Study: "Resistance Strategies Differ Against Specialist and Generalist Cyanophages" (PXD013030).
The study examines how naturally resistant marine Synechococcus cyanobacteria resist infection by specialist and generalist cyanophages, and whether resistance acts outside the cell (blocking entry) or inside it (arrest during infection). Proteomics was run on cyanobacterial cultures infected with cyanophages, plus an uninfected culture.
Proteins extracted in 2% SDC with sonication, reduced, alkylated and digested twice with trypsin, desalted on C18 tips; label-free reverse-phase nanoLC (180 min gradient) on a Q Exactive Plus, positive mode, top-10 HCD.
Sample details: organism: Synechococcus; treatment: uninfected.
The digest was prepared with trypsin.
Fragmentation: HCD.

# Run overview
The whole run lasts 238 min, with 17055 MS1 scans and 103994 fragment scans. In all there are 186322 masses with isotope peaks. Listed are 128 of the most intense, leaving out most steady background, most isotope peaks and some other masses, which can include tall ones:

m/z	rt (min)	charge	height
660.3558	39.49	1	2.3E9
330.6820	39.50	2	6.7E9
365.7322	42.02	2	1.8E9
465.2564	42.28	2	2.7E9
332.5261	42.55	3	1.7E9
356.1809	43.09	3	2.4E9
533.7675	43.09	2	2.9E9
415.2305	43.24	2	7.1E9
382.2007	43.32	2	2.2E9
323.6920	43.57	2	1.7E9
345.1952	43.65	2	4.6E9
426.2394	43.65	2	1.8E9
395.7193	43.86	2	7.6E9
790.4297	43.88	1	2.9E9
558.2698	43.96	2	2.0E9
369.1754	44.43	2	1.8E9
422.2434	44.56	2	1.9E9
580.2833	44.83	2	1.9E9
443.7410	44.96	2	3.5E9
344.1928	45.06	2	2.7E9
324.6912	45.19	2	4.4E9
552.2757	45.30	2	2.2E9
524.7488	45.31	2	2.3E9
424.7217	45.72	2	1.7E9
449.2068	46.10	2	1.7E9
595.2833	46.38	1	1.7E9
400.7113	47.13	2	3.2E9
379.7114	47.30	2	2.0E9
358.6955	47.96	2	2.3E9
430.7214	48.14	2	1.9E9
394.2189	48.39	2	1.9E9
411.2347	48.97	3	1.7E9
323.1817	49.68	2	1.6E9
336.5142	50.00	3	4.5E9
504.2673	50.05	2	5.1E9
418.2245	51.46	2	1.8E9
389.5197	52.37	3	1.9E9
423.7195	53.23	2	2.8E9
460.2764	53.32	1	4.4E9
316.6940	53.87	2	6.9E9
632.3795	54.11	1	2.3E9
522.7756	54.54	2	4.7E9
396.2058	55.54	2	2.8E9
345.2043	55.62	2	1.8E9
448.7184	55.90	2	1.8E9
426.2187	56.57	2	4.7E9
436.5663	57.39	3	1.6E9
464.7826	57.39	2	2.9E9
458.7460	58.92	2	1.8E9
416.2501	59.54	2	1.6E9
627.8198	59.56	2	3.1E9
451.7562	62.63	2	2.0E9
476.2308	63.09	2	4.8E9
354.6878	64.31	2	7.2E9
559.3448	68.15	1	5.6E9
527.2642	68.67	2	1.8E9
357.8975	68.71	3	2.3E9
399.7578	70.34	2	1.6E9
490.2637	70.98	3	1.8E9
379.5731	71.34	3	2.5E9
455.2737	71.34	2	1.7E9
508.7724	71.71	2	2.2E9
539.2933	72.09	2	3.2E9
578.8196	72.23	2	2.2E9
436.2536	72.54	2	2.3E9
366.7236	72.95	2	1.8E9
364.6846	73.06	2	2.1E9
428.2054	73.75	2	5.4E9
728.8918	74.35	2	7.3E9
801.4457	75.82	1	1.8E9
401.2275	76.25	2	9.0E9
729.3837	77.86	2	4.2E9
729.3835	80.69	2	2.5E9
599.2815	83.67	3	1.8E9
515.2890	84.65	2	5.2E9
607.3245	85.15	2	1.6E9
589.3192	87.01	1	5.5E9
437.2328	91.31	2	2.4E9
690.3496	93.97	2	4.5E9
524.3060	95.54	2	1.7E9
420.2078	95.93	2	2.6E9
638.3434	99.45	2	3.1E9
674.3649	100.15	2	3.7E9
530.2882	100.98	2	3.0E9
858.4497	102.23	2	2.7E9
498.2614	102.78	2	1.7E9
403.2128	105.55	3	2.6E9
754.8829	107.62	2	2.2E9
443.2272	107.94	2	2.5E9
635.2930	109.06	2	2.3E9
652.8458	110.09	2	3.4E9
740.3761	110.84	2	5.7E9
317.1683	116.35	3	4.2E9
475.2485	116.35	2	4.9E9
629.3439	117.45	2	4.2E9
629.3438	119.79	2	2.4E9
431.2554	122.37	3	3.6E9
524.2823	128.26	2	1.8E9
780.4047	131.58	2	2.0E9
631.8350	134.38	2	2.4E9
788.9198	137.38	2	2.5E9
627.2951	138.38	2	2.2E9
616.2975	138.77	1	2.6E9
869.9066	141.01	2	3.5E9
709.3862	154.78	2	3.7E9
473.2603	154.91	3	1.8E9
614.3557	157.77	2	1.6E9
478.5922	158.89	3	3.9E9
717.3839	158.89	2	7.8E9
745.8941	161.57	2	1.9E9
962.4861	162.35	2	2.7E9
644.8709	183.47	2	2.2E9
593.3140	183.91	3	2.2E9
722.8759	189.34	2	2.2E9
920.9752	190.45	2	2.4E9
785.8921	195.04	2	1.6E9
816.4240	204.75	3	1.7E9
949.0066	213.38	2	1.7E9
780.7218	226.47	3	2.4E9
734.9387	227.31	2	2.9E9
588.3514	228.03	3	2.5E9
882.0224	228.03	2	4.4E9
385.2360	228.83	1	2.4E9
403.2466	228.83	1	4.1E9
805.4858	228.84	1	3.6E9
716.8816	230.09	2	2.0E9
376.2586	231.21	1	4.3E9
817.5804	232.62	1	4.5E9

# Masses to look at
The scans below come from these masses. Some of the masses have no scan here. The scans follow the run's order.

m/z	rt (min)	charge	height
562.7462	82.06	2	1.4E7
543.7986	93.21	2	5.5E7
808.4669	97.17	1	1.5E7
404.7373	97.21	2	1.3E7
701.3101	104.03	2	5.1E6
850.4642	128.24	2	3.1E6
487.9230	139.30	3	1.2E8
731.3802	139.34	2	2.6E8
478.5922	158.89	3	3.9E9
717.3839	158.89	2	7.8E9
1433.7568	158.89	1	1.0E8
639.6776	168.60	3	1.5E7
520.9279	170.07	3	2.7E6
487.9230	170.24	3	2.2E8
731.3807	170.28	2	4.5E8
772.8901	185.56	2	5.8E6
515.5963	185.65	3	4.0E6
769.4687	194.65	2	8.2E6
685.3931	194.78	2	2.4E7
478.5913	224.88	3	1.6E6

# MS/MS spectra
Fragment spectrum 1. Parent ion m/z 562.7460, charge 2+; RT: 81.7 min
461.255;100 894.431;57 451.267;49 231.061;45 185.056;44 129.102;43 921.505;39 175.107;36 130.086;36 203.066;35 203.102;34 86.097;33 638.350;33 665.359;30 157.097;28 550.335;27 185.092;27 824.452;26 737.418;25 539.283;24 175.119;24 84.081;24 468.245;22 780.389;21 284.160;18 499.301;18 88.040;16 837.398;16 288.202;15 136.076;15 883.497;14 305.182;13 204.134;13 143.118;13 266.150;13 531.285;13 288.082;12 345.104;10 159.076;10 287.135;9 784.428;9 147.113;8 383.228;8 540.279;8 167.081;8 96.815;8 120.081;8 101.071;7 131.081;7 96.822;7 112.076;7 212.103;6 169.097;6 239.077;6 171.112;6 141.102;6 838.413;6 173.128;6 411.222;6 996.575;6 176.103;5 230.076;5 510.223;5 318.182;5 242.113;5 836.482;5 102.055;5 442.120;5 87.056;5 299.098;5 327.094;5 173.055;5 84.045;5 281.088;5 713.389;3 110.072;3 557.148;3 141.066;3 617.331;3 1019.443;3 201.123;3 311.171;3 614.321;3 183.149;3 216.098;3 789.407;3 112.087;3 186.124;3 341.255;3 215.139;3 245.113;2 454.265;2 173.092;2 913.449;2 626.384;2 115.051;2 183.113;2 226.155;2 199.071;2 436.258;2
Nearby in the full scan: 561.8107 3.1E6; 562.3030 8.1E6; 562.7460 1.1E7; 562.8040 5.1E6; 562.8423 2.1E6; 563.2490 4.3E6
Matched peaks:
y8: 894.431
y3: 451.267
b2: 231.061
a2: 203.066
L/I immonium: 86.097
y5: 665.359
y4: 550.335
y1: 175.119
y6: 780.389
a1: 88.040
y2: 288.202
Y immonium: 136.076
b3: 288.082
b4: 345.104
internal DGG: 230.076
b5-H2O: 442.120
b4-H2O: 327.094
b6-H2O: 557.148
R-NH3 immonium: 112.087
Match: DDGGDDVYIR [very strong]

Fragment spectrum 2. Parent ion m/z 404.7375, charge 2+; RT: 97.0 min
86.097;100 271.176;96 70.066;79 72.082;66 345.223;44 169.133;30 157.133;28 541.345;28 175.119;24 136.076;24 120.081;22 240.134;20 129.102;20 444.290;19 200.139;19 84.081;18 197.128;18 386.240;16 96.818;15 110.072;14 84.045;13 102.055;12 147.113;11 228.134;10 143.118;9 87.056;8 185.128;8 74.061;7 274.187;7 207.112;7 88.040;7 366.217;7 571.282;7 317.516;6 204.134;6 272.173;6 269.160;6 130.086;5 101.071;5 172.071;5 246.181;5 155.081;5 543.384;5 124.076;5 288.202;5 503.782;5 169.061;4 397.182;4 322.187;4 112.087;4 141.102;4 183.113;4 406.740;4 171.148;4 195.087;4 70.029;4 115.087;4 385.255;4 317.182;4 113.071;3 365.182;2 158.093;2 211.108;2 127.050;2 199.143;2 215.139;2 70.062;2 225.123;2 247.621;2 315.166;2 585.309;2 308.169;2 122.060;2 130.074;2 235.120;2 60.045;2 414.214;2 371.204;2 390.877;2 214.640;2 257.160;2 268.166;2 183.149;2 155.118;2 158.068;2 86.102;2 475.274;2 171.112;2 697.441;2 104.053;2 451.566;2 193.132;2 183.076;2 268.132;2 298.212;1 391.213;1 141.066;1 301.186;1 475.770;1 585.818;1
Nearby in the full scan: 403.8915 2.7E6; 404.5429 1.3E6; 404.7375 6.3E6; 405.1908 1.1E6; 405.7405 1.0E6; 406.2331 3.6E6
Matched peaks:
y5++: 271.176
P immonium: 70.066
V immonium: 72.082
y3: 345.223
internal VP-CO: 169.133
y5: 541.345
y1: 175.119
a3: 240.134
y4: 444.290
internal VP: 197.128
a1: 84.045
internal VA-CO: 143.118
y2: 274.187
Q immonium: 101.071
b2: 169.061
R-NH3 immonium: 112.087
b4: 365.182
y1-NH3: 158.093
y2-NH3: 257.160
internal PVA: 268.166
internal VA: 171.112
y7: 697.441
b3: 268.132
a2: 141.066
Match: (-17.03)-QGVPVAVR [very strong]

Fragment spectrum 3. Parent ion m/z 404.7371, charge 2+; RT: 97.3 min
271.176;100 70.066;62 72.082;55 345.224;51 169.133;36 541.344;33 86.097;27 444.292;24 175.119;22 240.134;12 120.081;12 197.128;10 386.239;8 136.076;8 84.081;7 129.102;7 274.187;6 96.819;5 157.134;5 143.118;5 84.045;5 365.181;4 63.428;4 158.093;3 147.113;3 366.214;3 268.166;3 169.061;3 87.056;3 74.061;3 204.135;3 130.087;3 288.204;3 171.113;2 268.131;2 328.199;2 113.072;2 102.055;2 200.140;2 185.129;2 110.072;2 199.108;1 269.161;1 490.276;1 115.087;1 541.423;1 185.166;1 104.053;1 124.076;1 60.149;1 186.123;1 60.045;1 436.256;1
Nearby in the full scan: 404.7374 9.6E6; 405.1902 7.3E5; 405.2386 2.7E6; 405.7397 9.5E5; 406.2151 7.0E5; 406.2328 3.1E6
The same precursor as scan 2 and at about the same time. Recurring here: that scan's b3, b4, y1, y2, y3, y4, y5 and y5++.
Matched peaks:
y5++: 271.176
P immonium: 70.066
V immonium: 72.082
y3: 345.224
internal VP-CO: 169.133
y5: 541.344
y4: 444.292
y1: 175.119
a3: 240.134
internal VP: 197.128
y2: 274.187
internal VA-CO: 143.118
a1: 84.045
b4: 365.181
y1-NH3: 158.093
internal PVA: 268.166
b2: 169.061
internal VA: 171.113
b3: 268.131
y3-NH3: 328.199
Match: (-17.03)-QGVPVAVR [very strong]

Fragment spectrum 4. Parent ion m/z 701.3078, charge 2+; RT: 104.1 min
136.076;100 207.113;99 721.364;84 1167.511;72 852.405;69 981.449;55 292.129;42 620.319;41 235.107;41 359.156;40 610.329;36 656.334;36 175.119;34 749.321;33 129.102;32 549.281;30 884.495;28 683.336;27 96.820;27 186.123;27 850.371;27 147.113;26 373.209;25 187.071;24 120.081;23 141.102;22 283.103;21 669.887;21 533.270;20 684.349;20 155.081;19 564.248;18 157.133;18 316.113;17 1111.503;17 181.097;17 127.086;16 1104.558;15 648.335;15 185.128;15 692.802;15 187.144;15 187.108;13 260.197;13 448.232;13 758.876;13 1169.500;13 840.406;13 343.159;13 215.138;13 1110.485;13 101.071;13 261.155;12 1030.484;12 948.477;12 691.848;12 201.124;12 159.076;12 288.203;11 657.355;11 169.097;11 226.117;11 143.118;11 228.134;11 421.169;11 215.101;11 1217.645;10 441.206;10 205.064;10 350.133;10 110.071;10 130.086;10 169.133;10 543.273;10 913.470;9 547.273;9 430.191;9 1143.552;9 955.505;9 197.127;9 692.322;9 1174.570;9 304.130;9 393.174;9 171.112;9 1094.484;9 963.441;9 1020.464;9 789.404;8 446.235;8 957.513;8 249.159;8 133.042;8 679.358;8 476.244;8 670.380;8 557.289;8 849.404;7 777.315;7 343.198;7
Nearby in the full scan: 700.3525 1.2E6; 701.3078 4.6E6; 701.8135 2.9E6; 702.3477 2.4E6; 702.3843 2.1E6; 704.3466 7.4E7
Matched peaks:
Y immonium: 136.076
a2: 207.113
y6: 721.364
y10: 1167.511
y7: 852.405
y8: 981.449
b3: 292.129
y5: 620.319
b2: 235.107
y1: 175.119
y4: 549.281
internal GEE: 316.113
prec-NH3++: 692.802
y3: 448.232
y9: 1110.485
y2: 288.203
b4: 421.169
internal YGE: 350.133
internal MTA: 304.130
a4: 393.174
y8-H2O: 963.441
C(cam) immonium: 133.042
Match: AYGEEMTATC(+57.02)LR [very strong]

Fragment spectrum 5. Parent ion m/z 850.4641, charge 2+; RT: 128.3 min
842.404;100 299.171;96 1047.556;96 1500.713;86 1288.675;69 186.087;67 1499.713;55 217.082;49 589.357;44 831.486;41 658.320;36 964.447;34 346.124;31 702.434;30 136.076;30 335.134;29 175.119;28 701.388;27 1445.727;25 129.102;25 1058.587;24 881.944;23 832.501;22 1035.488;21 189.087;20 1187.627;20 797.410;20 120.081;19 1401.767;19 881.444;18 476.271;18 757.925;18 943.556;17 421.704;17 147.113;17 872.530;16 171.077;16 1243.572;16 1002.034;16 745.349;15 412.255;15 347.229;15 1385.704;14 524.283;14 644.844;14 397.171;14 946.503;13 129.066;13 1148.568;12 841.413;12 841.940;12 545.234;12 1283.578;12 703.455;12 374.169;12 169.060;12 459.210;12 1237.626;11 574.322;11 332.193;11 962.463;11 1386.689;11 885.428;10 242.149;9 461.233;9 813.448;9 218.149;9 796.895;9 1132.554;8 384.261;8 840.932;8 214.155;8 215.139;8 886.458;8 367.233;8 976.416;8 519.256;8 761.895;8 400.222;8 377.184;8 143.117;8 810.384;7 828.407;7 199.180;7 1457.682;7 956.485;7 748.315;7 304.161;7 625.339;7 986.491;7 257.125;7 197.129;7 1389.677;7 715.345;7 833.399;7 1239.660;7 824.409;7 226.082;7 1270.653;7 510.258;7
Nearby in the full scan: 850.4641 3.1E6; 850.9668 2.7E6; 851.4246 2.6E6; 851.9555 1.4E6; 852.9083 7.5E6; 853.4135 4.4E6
Matched peaks:
b3: 299.171
y12: 1288.675
b2: 186.087
internal TED: 346.124
y13++: 701.388
y1-H2O: 129.102
y10: 1058.587
y11: 1187.627
y13: 1401.767
y14++: 757.925
y9: 943.556
y1: 147.113
y8: 872.530
b4: 412.255
y12++: 644.844
prec-NH3++: 841.940
b2-NH3: 169.060
internal ITED: 459.210
y5: 574.322
y3: 332.193
b9: 885.428
internal AGL: 242.149
y4: 461.233
y15-NH3++: 813.448
y2: 218.149
a4: 384.261
b8: 828.407
y12-H2O: 1270.653
Match: GQLITEDAGLKLENAK [very strong]

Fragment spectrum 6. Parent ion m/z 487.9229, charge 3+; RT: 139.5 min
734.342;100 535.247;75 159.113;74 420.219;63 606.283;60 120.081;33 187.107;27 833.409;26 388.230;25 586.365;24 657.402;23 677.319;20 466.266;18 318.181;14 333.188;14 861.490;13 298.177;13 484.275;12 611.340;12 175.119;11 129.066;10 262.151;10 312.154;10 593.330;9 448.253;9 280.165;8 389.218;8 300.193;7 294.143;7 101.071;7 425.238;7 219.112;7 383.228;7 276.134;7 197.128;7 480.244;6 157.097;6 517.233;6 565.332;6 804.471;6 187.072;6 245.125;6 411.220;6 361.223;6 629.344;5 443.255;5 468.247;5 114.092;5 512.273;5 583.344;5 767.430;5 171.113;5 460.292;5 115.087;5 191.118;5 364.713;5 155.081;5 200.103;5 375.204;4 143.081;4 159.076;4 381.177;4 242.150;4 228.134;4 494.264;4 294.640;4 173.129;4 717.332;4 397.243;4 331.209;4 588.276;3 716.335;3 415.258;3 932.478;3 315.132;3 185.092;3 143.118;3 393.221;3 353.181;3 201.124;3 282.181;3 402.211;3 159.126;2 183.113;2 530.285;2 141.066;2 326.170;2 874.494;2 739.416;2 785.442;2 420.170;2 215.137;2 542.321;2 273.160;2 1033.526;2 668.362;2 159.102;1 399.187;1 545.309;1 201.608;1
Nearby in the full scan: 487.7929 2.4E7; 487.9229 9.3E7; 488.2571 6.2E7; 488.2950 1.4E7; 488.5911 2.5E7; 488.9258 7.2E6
Matched peaks:
y8: 734.342
y5: 535.247
a2: 159.113
y4: 420.219
y6: 606.283
b2: 187.107
y9: 833.409
y7: 677.319
y3: 333.188
b6-H2O: 611.340
y1: 175.119
internal GA: 129.066
y2: 262.151
b3: 300.193
internal GA-CO: 101.071
internal VG: 157.097
y5-H2O: 517.233
internal AD: 187.072
y2-NH3: 245.125
b4-H2O: 411.220
b6: 629.344
b5-H2O: 512.273
b8-H2O: 767.430
internal AA-CO: 115.087
internal GAA: 200.103
internal AA: 143.081
internal SA: 159.076
internal VGA: 228.134
y6-H2O++: 294.640
internal TV-CO: 173.129
y6-H2O: 588.276
y8-H2O: 716.335
y10: 932.478
internal GAAD: 315.132
internal TV: 201.124
b3-H2O: 282.181
y4-H2O: 402.211
internal TV-H2O: 183.113
b5: 530.285
internal SA-H2O: 141.066
b8: 785.442
y11: 1033.526
y4-H2O++: 201.608
Match: SVIT(+27.99)TVVGAADSASR [weak]; SVITT(+27.99)VVGAADSASR [very weak]

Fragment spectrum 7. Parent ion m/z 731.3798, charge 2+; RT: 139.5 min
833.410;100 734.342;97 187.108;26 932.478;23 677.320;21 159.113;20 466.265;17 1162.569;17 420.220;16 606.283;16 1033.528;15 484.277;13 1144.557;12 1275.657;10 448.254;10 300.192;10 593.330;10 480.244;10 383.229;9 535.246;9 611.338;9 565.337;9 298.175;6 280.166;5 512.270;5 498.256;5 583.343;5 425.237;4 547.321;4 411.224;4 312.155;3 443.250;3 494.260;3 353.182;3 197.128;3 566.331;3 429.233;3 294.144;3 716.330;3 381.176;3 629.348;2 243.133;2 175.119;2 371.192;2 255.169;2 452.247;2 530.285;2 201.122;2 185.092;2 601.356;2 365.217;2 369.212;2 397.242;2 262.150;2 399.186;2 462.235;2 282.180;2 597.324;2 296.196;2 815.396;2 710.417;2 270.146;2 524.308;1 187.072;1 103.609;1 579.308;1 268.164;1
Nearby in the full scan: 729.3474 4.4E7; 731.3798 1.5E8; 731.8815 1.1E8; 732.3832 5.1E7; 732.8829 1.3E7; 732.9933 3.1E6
Matched peaks:
y9: 833.410
y8: 734.342
b2: 187.108
y10: 932.478
y7: 677.320
a2: 159.113
y12: 1162.569
y4: 420.220
y6: 606.283
y11: 1033.528
y12-H2O: 1144.557
y13: 1275.657
b3: 300.192
y5: 535.246
b6-H2O: 611.338
b5-H2O: 512.270
b4-H2O: 411.224
internal VIT(+27.99)T: 443.250
b4: 429.233
y8-H2O: 716.330
b6: 629.348
internal IT(+27.99): 243.133
y1: 175.119
b5: 530.285
internal TV: 201.122
a6: 601.356
y2: 262.150
b3-H2O: 282.180
y9-H2O: 815.396
internal AD: 187.072
Match: SVIT(+27.99)TVVGAADSASR [strong]

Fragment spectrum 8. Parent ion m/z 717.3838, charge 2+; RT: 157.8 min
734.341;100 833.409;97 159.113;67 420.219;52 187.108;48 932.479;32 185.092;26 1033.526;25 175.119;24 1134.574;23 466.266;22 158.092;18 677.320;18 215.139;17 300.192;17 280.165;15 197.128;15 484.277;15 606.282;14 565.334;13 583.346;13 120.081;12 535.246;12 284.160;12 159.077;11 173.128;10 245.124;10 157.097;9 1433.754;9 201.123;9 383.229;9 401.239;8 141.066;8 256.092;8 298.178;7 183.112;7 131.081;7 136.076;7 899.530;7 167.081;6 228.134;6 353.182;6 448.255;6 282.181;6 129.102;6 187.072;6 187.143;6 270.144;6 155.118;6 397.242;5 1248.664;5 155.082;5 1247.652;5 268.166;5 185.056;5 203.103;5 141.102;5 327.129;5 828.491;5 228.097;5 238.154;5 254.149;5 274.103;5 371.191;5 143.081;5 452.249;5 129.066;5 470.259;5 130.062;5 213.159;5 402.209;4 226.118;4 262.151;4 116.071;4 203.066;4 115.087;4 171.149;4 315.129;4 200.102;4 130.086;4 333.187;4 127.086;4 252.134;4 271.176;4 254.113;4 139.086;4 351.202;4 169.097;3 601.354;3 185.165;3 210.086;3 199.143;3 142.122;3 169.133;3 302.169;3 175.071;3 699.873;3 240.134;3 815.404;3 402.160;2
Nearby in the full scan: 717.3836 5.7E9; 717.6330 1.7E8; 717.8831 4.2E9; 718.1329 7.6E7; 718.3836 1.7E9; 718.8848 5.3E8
Relative to scan 7, the neutral mass is about 27.99 Da lighter. Shared peaks include scan 7's y4, y5, y6, y7, y8, y9, y10 and y11. Moved by the same mass: that scan's b4 to 401.239, b6 to 601.354, y12 to 1134.574, y13 to 1247.652.
Matched peaks:
y8: 734.341
y9: 833.409
a2: 159.113
y4: 420.219
b2: 187.108
y10: 932.479
internal TT-H2O: 185.092
y11: 1033.526
y1: 175.119
y12: 1134.574
y1-NH3: 158.092
y7: 677.320
internal IT: 215.139
b3: 300.192
internal IT-H2O: 197.128
b5-H2O: 484.277
y6: 606.282
b6-H2O: 583.346
y5: 535.246
internal TTV-H2O: 284.160
internal SA: 159.077
internal TV-CO: 173.128
y2-NH3: 245.124
internal VG: 157.097
prec: 1433.754
internal TV: 201.123
b4-H2O: 383.229
b4: 401.239
internal SA-H2O: 141.066
internal ADS-H2O: 256.092
internal TV-H2O: 183.112
internal SA-CO: 131.081
internal VGA: 228.134
b3-H2O: 282.181
internal VG-CO: 129.102
internal AD: 187.072
internal IT-CO: 187.143
y13 13C: 1248.664
y13: 1247.652
internal DS-H2O: 185.056
internal TT: 203.103
internal ADS: 274.103
internal AA: 143.081
internal GA: 129.066
internal VI: 213.159
y4-H2O: 402.209
y2: 262.151
internal DS: 203.066
internal AA-CO: 115.087
internal VV-CO: 171.149
internal GAAD: 315.129
internal GAA: 200.102
y3: 333.187
b2-H2O: 169.097
b6: 601.354
internal VI-CO: 185.165
internal VV: 199.143
internal TTV: 302.169
internal DS-CO: 175.071
y9-H2O: 815.404
Match: SVITTVVGAADSASR [very strong]

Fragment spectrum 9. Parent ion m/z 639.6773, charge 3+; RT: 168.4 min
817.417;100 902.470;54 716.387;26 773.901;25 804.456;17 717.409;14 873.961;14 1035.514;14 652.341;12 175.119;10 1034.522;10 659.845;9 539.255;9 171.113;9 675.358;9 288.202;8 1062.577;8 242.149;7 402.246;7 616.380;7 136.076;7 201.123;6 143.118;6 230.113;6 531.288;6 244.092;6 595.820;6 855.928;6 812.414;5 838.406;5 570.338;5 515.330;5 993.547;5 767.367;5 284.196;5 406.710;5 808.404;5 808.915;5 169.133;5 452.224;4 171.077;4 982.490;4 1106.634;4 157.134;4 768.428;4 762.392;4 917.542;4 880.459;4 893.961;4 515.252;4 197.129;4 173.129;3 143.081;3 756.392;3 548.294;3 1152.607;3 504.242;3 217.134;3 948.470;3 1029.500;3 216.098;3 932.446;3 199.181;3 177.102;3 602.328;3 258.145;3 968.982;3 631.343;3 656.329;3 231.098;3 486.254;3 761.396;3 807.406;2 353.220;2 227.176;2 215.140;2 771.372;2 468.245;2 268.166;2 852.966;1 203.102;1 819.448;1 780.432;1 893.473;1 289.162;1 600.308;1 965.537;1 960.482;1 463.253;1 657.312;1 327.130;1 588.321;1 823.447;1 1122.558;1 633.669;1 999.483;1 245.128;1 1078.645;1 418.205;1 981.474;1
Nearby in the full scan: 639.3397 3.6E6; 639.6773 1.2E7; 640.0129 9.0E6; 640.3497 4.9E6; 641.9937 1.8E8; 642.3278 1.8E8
Matched peaks:
y15++: 817.417
y17++: 902.470
y13++: 716.387
y14++: 773.901
y16++: 873.961
y6: 652.341
y1: 175.119
y10: 1034.522
y12++: 659.845
y5: 539.255
b2: 171.113
internal LQ: 242.149
Y immonium: 136.076
internal IS: 201.123
a2: 143.118
y11++: 595.820
y8: 838.406
y7: 767.367
b3: 284.196
y15-H2O++: 808.404
internal PV-CO: 169.133
y4: 452.224
y17-NH3++: 893.961
internal PV: 197.129
internal IS-CO: 173.129
internal GIS: 258.145
b5: 486.254
b4-H2O: 353.220
b5-H2O: 468.245
internal PVA: 268.166
y17-H2O++: 893.473
prec-H2O+++: 633.669
Match: LGISDLQRPVADLSGGYR [very strong]

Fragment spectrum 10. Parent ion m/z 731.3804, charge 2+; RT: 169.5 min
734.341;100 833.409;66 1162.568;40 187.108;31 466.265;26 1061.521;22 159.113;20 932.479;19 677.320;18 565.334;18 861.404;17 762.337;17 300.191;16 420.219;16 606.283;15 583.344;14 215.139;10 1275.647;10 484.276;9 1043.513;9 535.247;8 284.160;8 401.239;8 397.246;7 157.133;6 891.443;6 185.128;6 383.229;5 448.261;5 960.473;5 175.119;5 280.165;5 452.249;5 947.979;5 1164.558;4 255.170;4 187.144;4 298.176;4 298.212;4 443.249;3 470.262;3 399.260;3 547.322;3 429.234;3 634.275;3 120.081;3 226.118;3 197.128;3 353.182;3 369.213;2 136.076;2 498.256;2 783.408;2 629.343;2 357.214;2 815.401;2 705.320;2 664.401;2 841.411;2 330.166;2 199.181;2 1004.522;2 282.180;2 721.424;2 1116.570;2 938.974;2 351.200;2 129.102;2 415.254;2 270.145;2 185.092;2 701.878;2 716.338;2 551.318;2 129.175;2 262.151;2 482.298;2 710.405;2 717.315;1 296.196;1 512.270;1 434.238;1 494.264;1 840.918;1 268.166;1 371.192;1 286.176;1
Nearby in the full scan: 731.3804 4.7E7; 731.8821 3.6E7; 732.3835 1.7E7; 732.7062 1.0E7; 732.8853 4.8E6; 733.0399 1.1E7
The same precursor as scan 7, but 30 min later. A modification may sit on another residue here, which would move the fragments between the two sites. The peaks in common include that scan's y5, y6, y7, y8, y9, y10, y12 and y13.
Matched peaks:
y8: 734.341
y9: 833.409
y12: 1162.568
b2: 187.108
y11: 1061.521
a2: 159.113
y10: 932.479
y7: 677.320
b3: 300.191
y4: 420.219
y6: 606.283
internal IT: 215.139
y13: 1275.647
y11-H2O: 1043.513
y5: 535.247
b4: 401.239
b4-H2O: 383.229
y1: 175.119
internal IT-CO: 187.144
internal VITT(+27.99): 443.249
internal TT(+27.99)VV: 429.234
internal IT-H2O: 197.128
y9-H2O: 815.401
internal TT(+27.99)V: 330.166
b3-H2O: 282.180
y8-H2O: 716.338
y2: 262.151
b7-H2O: 710.405
y8-NH3: 717.315
b5-H2O: 512.270
Match: SVITT(+27.99)VVGAADSASR [strong]

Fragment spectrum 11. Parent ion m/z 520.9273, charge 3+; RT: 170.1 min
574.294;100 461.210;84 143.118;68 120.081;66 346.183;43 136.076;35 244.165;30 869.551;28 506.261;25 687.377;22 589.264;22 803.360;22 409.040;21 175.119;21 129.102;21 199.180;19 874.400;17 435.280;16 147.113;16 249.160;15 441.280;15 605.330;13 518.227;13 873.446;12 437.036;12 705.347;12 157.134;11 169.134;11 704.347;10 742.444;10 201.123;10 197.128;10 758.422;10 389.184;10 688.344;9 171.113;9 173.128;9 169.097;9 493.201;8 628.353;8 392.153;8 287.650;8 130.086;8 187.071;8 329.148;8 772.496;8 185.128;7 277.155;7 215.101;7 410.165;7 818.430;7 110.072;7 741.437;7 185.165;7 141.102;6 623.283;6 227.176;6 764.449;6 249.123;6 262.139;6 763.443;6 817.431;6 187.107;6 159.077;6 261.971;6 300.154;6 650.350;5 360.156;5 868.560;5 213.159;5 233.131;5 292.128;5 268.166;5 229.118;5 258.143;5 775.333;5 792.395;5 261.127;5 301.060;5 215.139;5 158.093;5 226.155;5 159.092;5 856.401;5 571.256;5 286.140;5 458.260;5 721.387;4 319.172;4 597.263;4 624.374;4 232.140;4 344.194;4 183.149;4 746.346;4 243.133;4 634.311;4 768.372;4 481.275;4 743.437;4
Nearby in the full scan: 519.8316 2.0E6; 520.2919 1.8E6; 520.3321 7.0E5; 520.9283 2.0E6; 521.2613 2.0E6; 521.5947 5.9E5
Matched peaks:
y5: 574.294
y4: 461.210
y3: 346.183
y6: 687.377
b5: 589.264
b7: 803.360
y1: 175.119
b8: 874.400
b4: 518.227
y8: 873.446
b2-CH4SO: 197.128
y7: 758.422
b3: 389.184
y5++: 287.650
internal QEA: 329.148
internal EAV: 300.154
a2: 233.131
b2: 261.127
y1-NH3: 158.093
b5-H2O: 571.256
internal AVD: 286.140
y2: 232.140
y6++: 344.194
Match: M(+15.99)LQEAVDALIDNGR [very strong]
Apparently also in the isolation window: TGKPLMIIAEDIEK [z=3] - y1 147.113, b2 159.077, b6 628.353, y6 704.347, b7 741.437, y7 817.431

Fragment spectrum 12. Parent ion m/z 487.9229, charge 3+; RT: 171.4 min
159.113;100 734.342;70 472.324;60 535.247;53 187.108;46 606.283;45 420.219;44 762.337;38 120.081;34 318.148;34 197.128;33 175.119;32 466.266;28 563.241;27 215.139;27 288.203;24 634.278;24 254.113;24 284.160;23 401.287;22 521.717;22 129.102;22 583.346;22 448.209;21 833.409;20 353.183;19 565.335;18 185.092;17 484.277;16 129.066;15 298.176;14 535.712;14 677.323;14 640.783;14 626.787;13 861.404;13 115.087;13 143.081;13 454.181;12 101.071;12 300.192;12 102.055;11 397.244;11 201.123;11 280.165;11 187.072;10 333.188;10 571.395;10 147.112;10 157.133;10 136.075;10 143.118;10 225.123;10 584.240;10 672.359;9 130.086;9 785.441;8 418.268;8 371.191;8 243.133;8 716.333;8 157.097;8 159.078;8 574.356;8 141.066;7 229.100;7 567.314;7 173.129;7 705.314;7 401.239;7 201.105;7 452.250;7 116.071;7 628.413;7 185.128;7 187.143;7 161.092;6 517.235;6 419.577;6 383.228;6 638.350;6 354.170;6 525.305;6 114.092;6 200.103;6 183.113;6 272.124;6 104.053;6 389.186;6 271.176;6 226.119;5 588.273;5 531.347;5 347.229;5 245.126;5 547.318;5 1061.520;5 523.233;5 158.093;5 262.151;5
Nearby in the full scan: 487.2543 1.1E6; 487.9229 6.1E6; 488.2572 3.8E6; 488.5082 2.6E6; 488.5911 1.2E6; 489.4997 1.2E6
Matched peaks: no ion series assigned
Match: no confident match

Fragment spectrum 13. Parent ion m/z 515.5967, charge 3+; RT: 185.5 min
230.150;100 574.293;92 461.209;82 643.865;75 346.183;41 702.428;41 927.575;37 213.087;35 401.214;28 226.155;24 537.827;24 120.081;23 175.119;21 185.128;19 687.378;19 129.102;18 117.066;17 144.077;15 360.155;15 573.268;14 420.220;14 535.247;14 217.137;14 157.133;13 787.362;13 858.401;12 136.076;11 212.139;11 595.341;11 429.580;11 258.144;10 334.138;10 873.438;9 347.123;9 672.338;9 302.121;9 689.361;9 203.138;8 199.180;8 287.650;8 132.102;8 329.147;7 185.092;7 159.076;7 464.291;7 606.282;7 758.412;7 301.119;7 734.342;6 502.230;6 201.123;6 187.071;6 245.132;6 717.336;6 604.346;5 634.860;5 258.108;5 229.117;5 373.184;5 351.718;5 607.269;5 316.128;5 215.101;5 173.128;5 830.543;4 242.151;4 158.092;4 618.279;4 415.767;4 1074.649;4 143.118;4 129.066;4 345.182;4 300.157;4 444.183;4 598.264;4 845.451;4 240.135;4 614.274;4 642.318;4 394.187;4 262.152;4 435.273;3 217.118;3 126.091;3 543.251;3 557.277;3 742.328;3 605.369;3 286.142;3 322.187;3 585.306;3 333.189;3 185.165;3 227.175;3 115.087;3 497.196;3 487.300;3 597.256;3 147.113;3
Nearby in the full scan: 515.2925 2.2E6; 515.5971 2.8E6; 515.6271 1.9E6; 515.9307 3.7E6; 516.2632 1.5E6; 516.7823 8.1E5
Relative to scan 11, the neutral mass is about 15.99 Da lighter. The peaks in common include that scan's y1, y3, y4, y5, y5++, y6, y7 and y8. Moved by the same mass: that scan's b2 to 245.132, b4 to 502.230, b5 to 573.268, b7 to 787.362, b8 to 858.401.
Matched peaks:
y5: 574.293
y4: 461.209
y3: 346.183
y1: 175.119
y6: 687.378
b5: 573.268
a2: 217.137
b7: 787.362
b8: 858.401
y8: 873.438
b6: 672.338
y5++: 287.650
internal QEA: 329.147
y7: 758.412
b4: 502.230
b2: 245.132
y1-NH3: 158.092
internal EAV: 300.157
y4-NH3: 444.183
y12-NH3++: 642.318
Match: MLQEAVDALIDNGR [very strong]

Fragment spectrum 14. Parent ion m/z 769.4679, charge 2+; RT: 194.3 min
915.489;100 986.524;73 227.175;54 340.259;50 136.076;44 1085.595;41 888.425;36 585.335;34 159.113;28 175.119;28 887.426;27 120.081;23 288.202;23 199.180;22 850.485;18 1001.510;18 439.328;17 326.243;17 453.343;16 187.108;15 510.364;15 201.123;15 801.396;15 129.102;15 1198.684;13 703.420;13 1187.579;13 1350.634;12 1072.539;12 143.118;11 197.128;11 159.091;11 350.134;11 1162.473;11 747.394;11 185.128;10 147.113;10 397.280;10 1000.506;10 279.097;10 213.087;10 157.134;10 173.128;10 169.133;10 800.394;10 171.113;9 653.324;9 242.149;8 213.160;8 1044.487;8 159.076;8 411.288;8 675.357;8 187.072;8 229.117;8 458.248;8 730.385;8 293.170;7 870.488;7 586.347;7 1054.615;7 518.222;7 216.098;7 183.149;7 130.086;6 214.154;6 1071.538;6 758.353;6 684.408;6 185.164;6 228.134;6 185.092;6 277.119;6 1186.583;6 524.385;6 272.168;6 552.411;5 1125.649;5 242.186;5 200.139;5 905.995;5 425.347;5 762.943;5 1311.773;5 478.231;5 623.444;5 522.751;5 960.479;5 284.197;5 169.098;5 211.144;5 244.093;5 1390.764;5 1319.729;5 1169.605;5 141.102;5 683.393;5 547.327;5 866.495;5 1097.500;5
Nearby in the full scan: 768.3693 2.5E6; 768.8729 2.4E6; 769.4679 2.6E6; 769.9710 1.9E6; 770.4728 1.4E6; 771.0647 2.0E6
Matched peaks:
y9: 915.489
y10: 986.524
b2: 227.175
b3: 340.259
y11: 1085.595
y1: 175.119
a2: 199.180
internal LLLV: 439.328
internal LLV: 326.243
b4: 453.343
y12: 1198.684
internal LLVA: 397.280
y9++: 458.248
b5: 552.411
a4: 425.347
y13: 1311.773
b6: 623.444
internal LVA: 284.197
Match: LLLLVAPDGVSTLAR [very strong]

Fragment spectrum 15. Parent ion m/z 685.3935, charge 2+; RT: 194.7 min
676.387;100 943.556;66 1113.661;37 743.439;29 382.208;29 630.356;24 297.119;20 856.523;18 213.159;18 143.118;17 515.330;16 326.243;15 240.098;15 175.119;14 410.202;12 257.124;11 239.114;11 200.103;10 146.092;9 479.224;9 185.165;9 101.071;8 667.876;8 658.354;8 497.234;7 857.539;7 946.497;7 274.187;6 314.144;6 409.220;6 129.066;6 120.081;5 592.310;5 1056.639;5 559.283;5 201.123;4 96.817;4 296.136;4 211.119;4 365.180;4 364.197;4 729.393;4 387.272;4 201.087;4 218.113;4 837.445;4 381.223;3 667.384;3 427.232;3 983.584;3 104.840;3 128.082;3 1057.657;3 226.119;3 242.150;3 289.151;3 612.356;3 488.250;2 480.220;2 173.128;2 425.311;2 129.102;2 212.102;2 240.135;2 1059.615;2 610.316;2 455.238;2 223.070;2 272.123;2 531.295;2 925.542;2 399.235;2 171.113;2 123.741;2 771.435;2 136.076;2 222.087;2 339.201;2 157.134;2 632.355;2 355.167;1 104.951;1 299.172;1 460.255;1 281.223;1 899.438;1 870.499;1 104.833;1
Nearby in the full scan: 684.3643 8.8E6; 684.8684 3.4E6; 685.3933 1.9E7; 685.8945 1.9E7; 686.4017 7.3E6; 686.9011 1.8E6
Matched peaks:
prec-H2O++: 676.387
y8: 943.556
y10: 1113.661
y6: 743.439
y5: 630.356
b3-NH3: 297.119
y7: 856.523
internal LV: 213.159
internal GI-CO: 143.118
y4: 515.330
b2-NH3: 240.098
y1: 175.119
b4-NH3: 410.202
b2: 257.124
b2-H2O: 239.114
internal LV-CO: 185.165
a1: 101.071
b5-NH3: 497.234
y2: 274.187
b3: 314.144
b4-H2O: 409.220
y9: 1056.639
internal IS: 201.123
b3-H2O: 296.136
y3: 387.272
b8-H2O: 837.445
b4: 427.232
internal QL: 242.150
internal IS-CO: 173.128
b6-NH3: 610.316
y8-H2O: 925.542
a4: 399.235
internal GI: 171.113
internal QGI: 299.172
Match: QQGISLLDQLVR [very strong]

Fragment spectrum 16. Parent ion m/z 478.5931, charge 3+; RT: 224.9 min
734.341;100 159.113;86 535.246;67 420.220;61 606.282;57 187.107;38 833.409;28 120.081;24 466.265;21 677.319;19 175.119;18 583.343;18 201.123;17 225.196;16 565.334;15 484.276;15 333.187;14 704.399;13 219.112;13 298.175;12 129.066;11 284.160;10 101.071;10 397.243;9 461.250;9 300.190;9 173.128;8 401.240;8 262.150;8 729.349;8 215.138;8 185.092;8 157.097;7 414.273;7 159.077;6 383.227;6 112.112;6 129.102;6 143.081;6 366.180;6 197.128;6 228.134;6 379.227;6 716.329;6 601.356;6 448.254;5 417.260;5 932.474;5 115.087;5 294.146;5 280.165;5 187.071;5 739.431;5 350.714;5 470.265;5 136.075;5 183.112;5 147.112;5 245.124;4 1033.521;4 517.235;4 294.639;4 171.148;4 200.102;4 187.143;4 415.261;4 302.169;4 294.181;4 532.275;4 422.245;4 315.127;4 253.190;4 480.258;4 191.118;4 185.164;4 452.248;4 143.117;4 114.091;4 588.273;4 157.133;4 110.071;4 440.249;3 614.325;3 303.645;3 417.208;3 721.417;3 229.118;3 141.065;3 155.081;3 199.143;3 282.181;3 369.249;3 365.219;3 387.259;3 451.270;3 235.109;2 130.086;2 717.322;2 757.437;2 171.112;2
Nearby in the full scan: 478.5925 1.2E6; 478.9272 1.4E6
Same neutral mass as scan 8, at another charge, but 67 min later. The peaks in common include that scan's y4, y5, y6, y7, y8, y9, y10 and y11.
Matched peaks:
y8: 734.341
a2: 159.113
y5: 535.246
y4: 420.220
y6: 606.282
b2: 187.107
y9: 833.409
y7: 677.319
y1: 175.119
b6-H2O: 583.343
internal TV: 201.123
b5-H2O: 484.276
y3: 333.187
internal GA: 129.066
internal TTV-H2O: 284.160
internal GA-CO: 101.071
b3: 300.190
internal TV-CO: 173.128
b4: 401.240
y2: 262.150
internal IT: 215.138
internal VG: 157.097
internal SA: 159.077
b4-H2O: 383.227
internal VG-CO: 129.102
internal AA: 143.081
internal IT-H2O: 197.128
internal VGA: 228.134
y8-H2O: 716.329
b6: 601.356
y10: 932.474
internal AA-CO: 115.087
internal AD: 187.071
b8-H2O: 739.431
internal TV-H2O: 183.112
y2-NH3: 245.124
y11: 1033.521
y5-H2O: 517.235
y6-H2O++: 294.639
internal VV-CO: 171.148
internal GAA: 200.102
internal IT-CO: 187.143
internal TTV: 302.169
internal GAAD: 315.127
y6-H2O: 588.273
y6++: 303.645
y9++: 417.208
internal SA-H2O: 141.065
internal VV: 199.143
b3-H2O: 282.181
b8: 757.437
Match: SVITTVVGAADSASR [very strong]

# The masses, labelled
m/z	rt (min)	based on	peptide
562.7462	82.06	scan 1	DDGGDDVYIR
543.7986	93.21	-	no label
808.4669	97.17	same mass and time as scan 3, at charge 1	(-17.03)-QGVPVAVR
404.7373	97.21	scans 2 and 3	(-17.03)-QGVPVAVR
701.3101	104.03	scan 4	AYGEEMTATC(+57.02)LR
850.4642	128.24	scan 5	GQLITEDAGLKLENAK
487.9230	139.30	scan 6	SVIT(+27.99)TVVGAADSASR (site uncertain)
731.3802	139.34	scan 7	SVIT(+27.99)TVVGAADSASR
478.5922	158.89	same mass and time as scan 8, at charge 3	SVITTVVGAADSASR
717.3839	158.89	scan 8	SVITTVVGAADSASR
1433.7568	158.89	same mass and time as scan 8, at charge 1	SVITTVVGAADSASR
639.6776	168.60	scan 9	LGISDLQRPVADLSGGYR
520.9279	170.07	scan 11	M(+15.99)LQEAVDALIDNGR
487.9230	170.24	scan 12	no label
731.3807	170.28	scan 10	SVITT(+27.99)VVGAADSASR
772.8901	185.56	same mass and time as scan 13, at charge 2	MLQEAVDALIDNGR
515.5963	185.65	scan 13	MLQEAVDALIDNGR
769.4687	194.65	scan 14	LLLLVAPDGVSTLAR
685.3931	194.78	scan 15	QQGISLLDQLVR
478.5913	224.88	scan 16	SVITTVVGAADSASR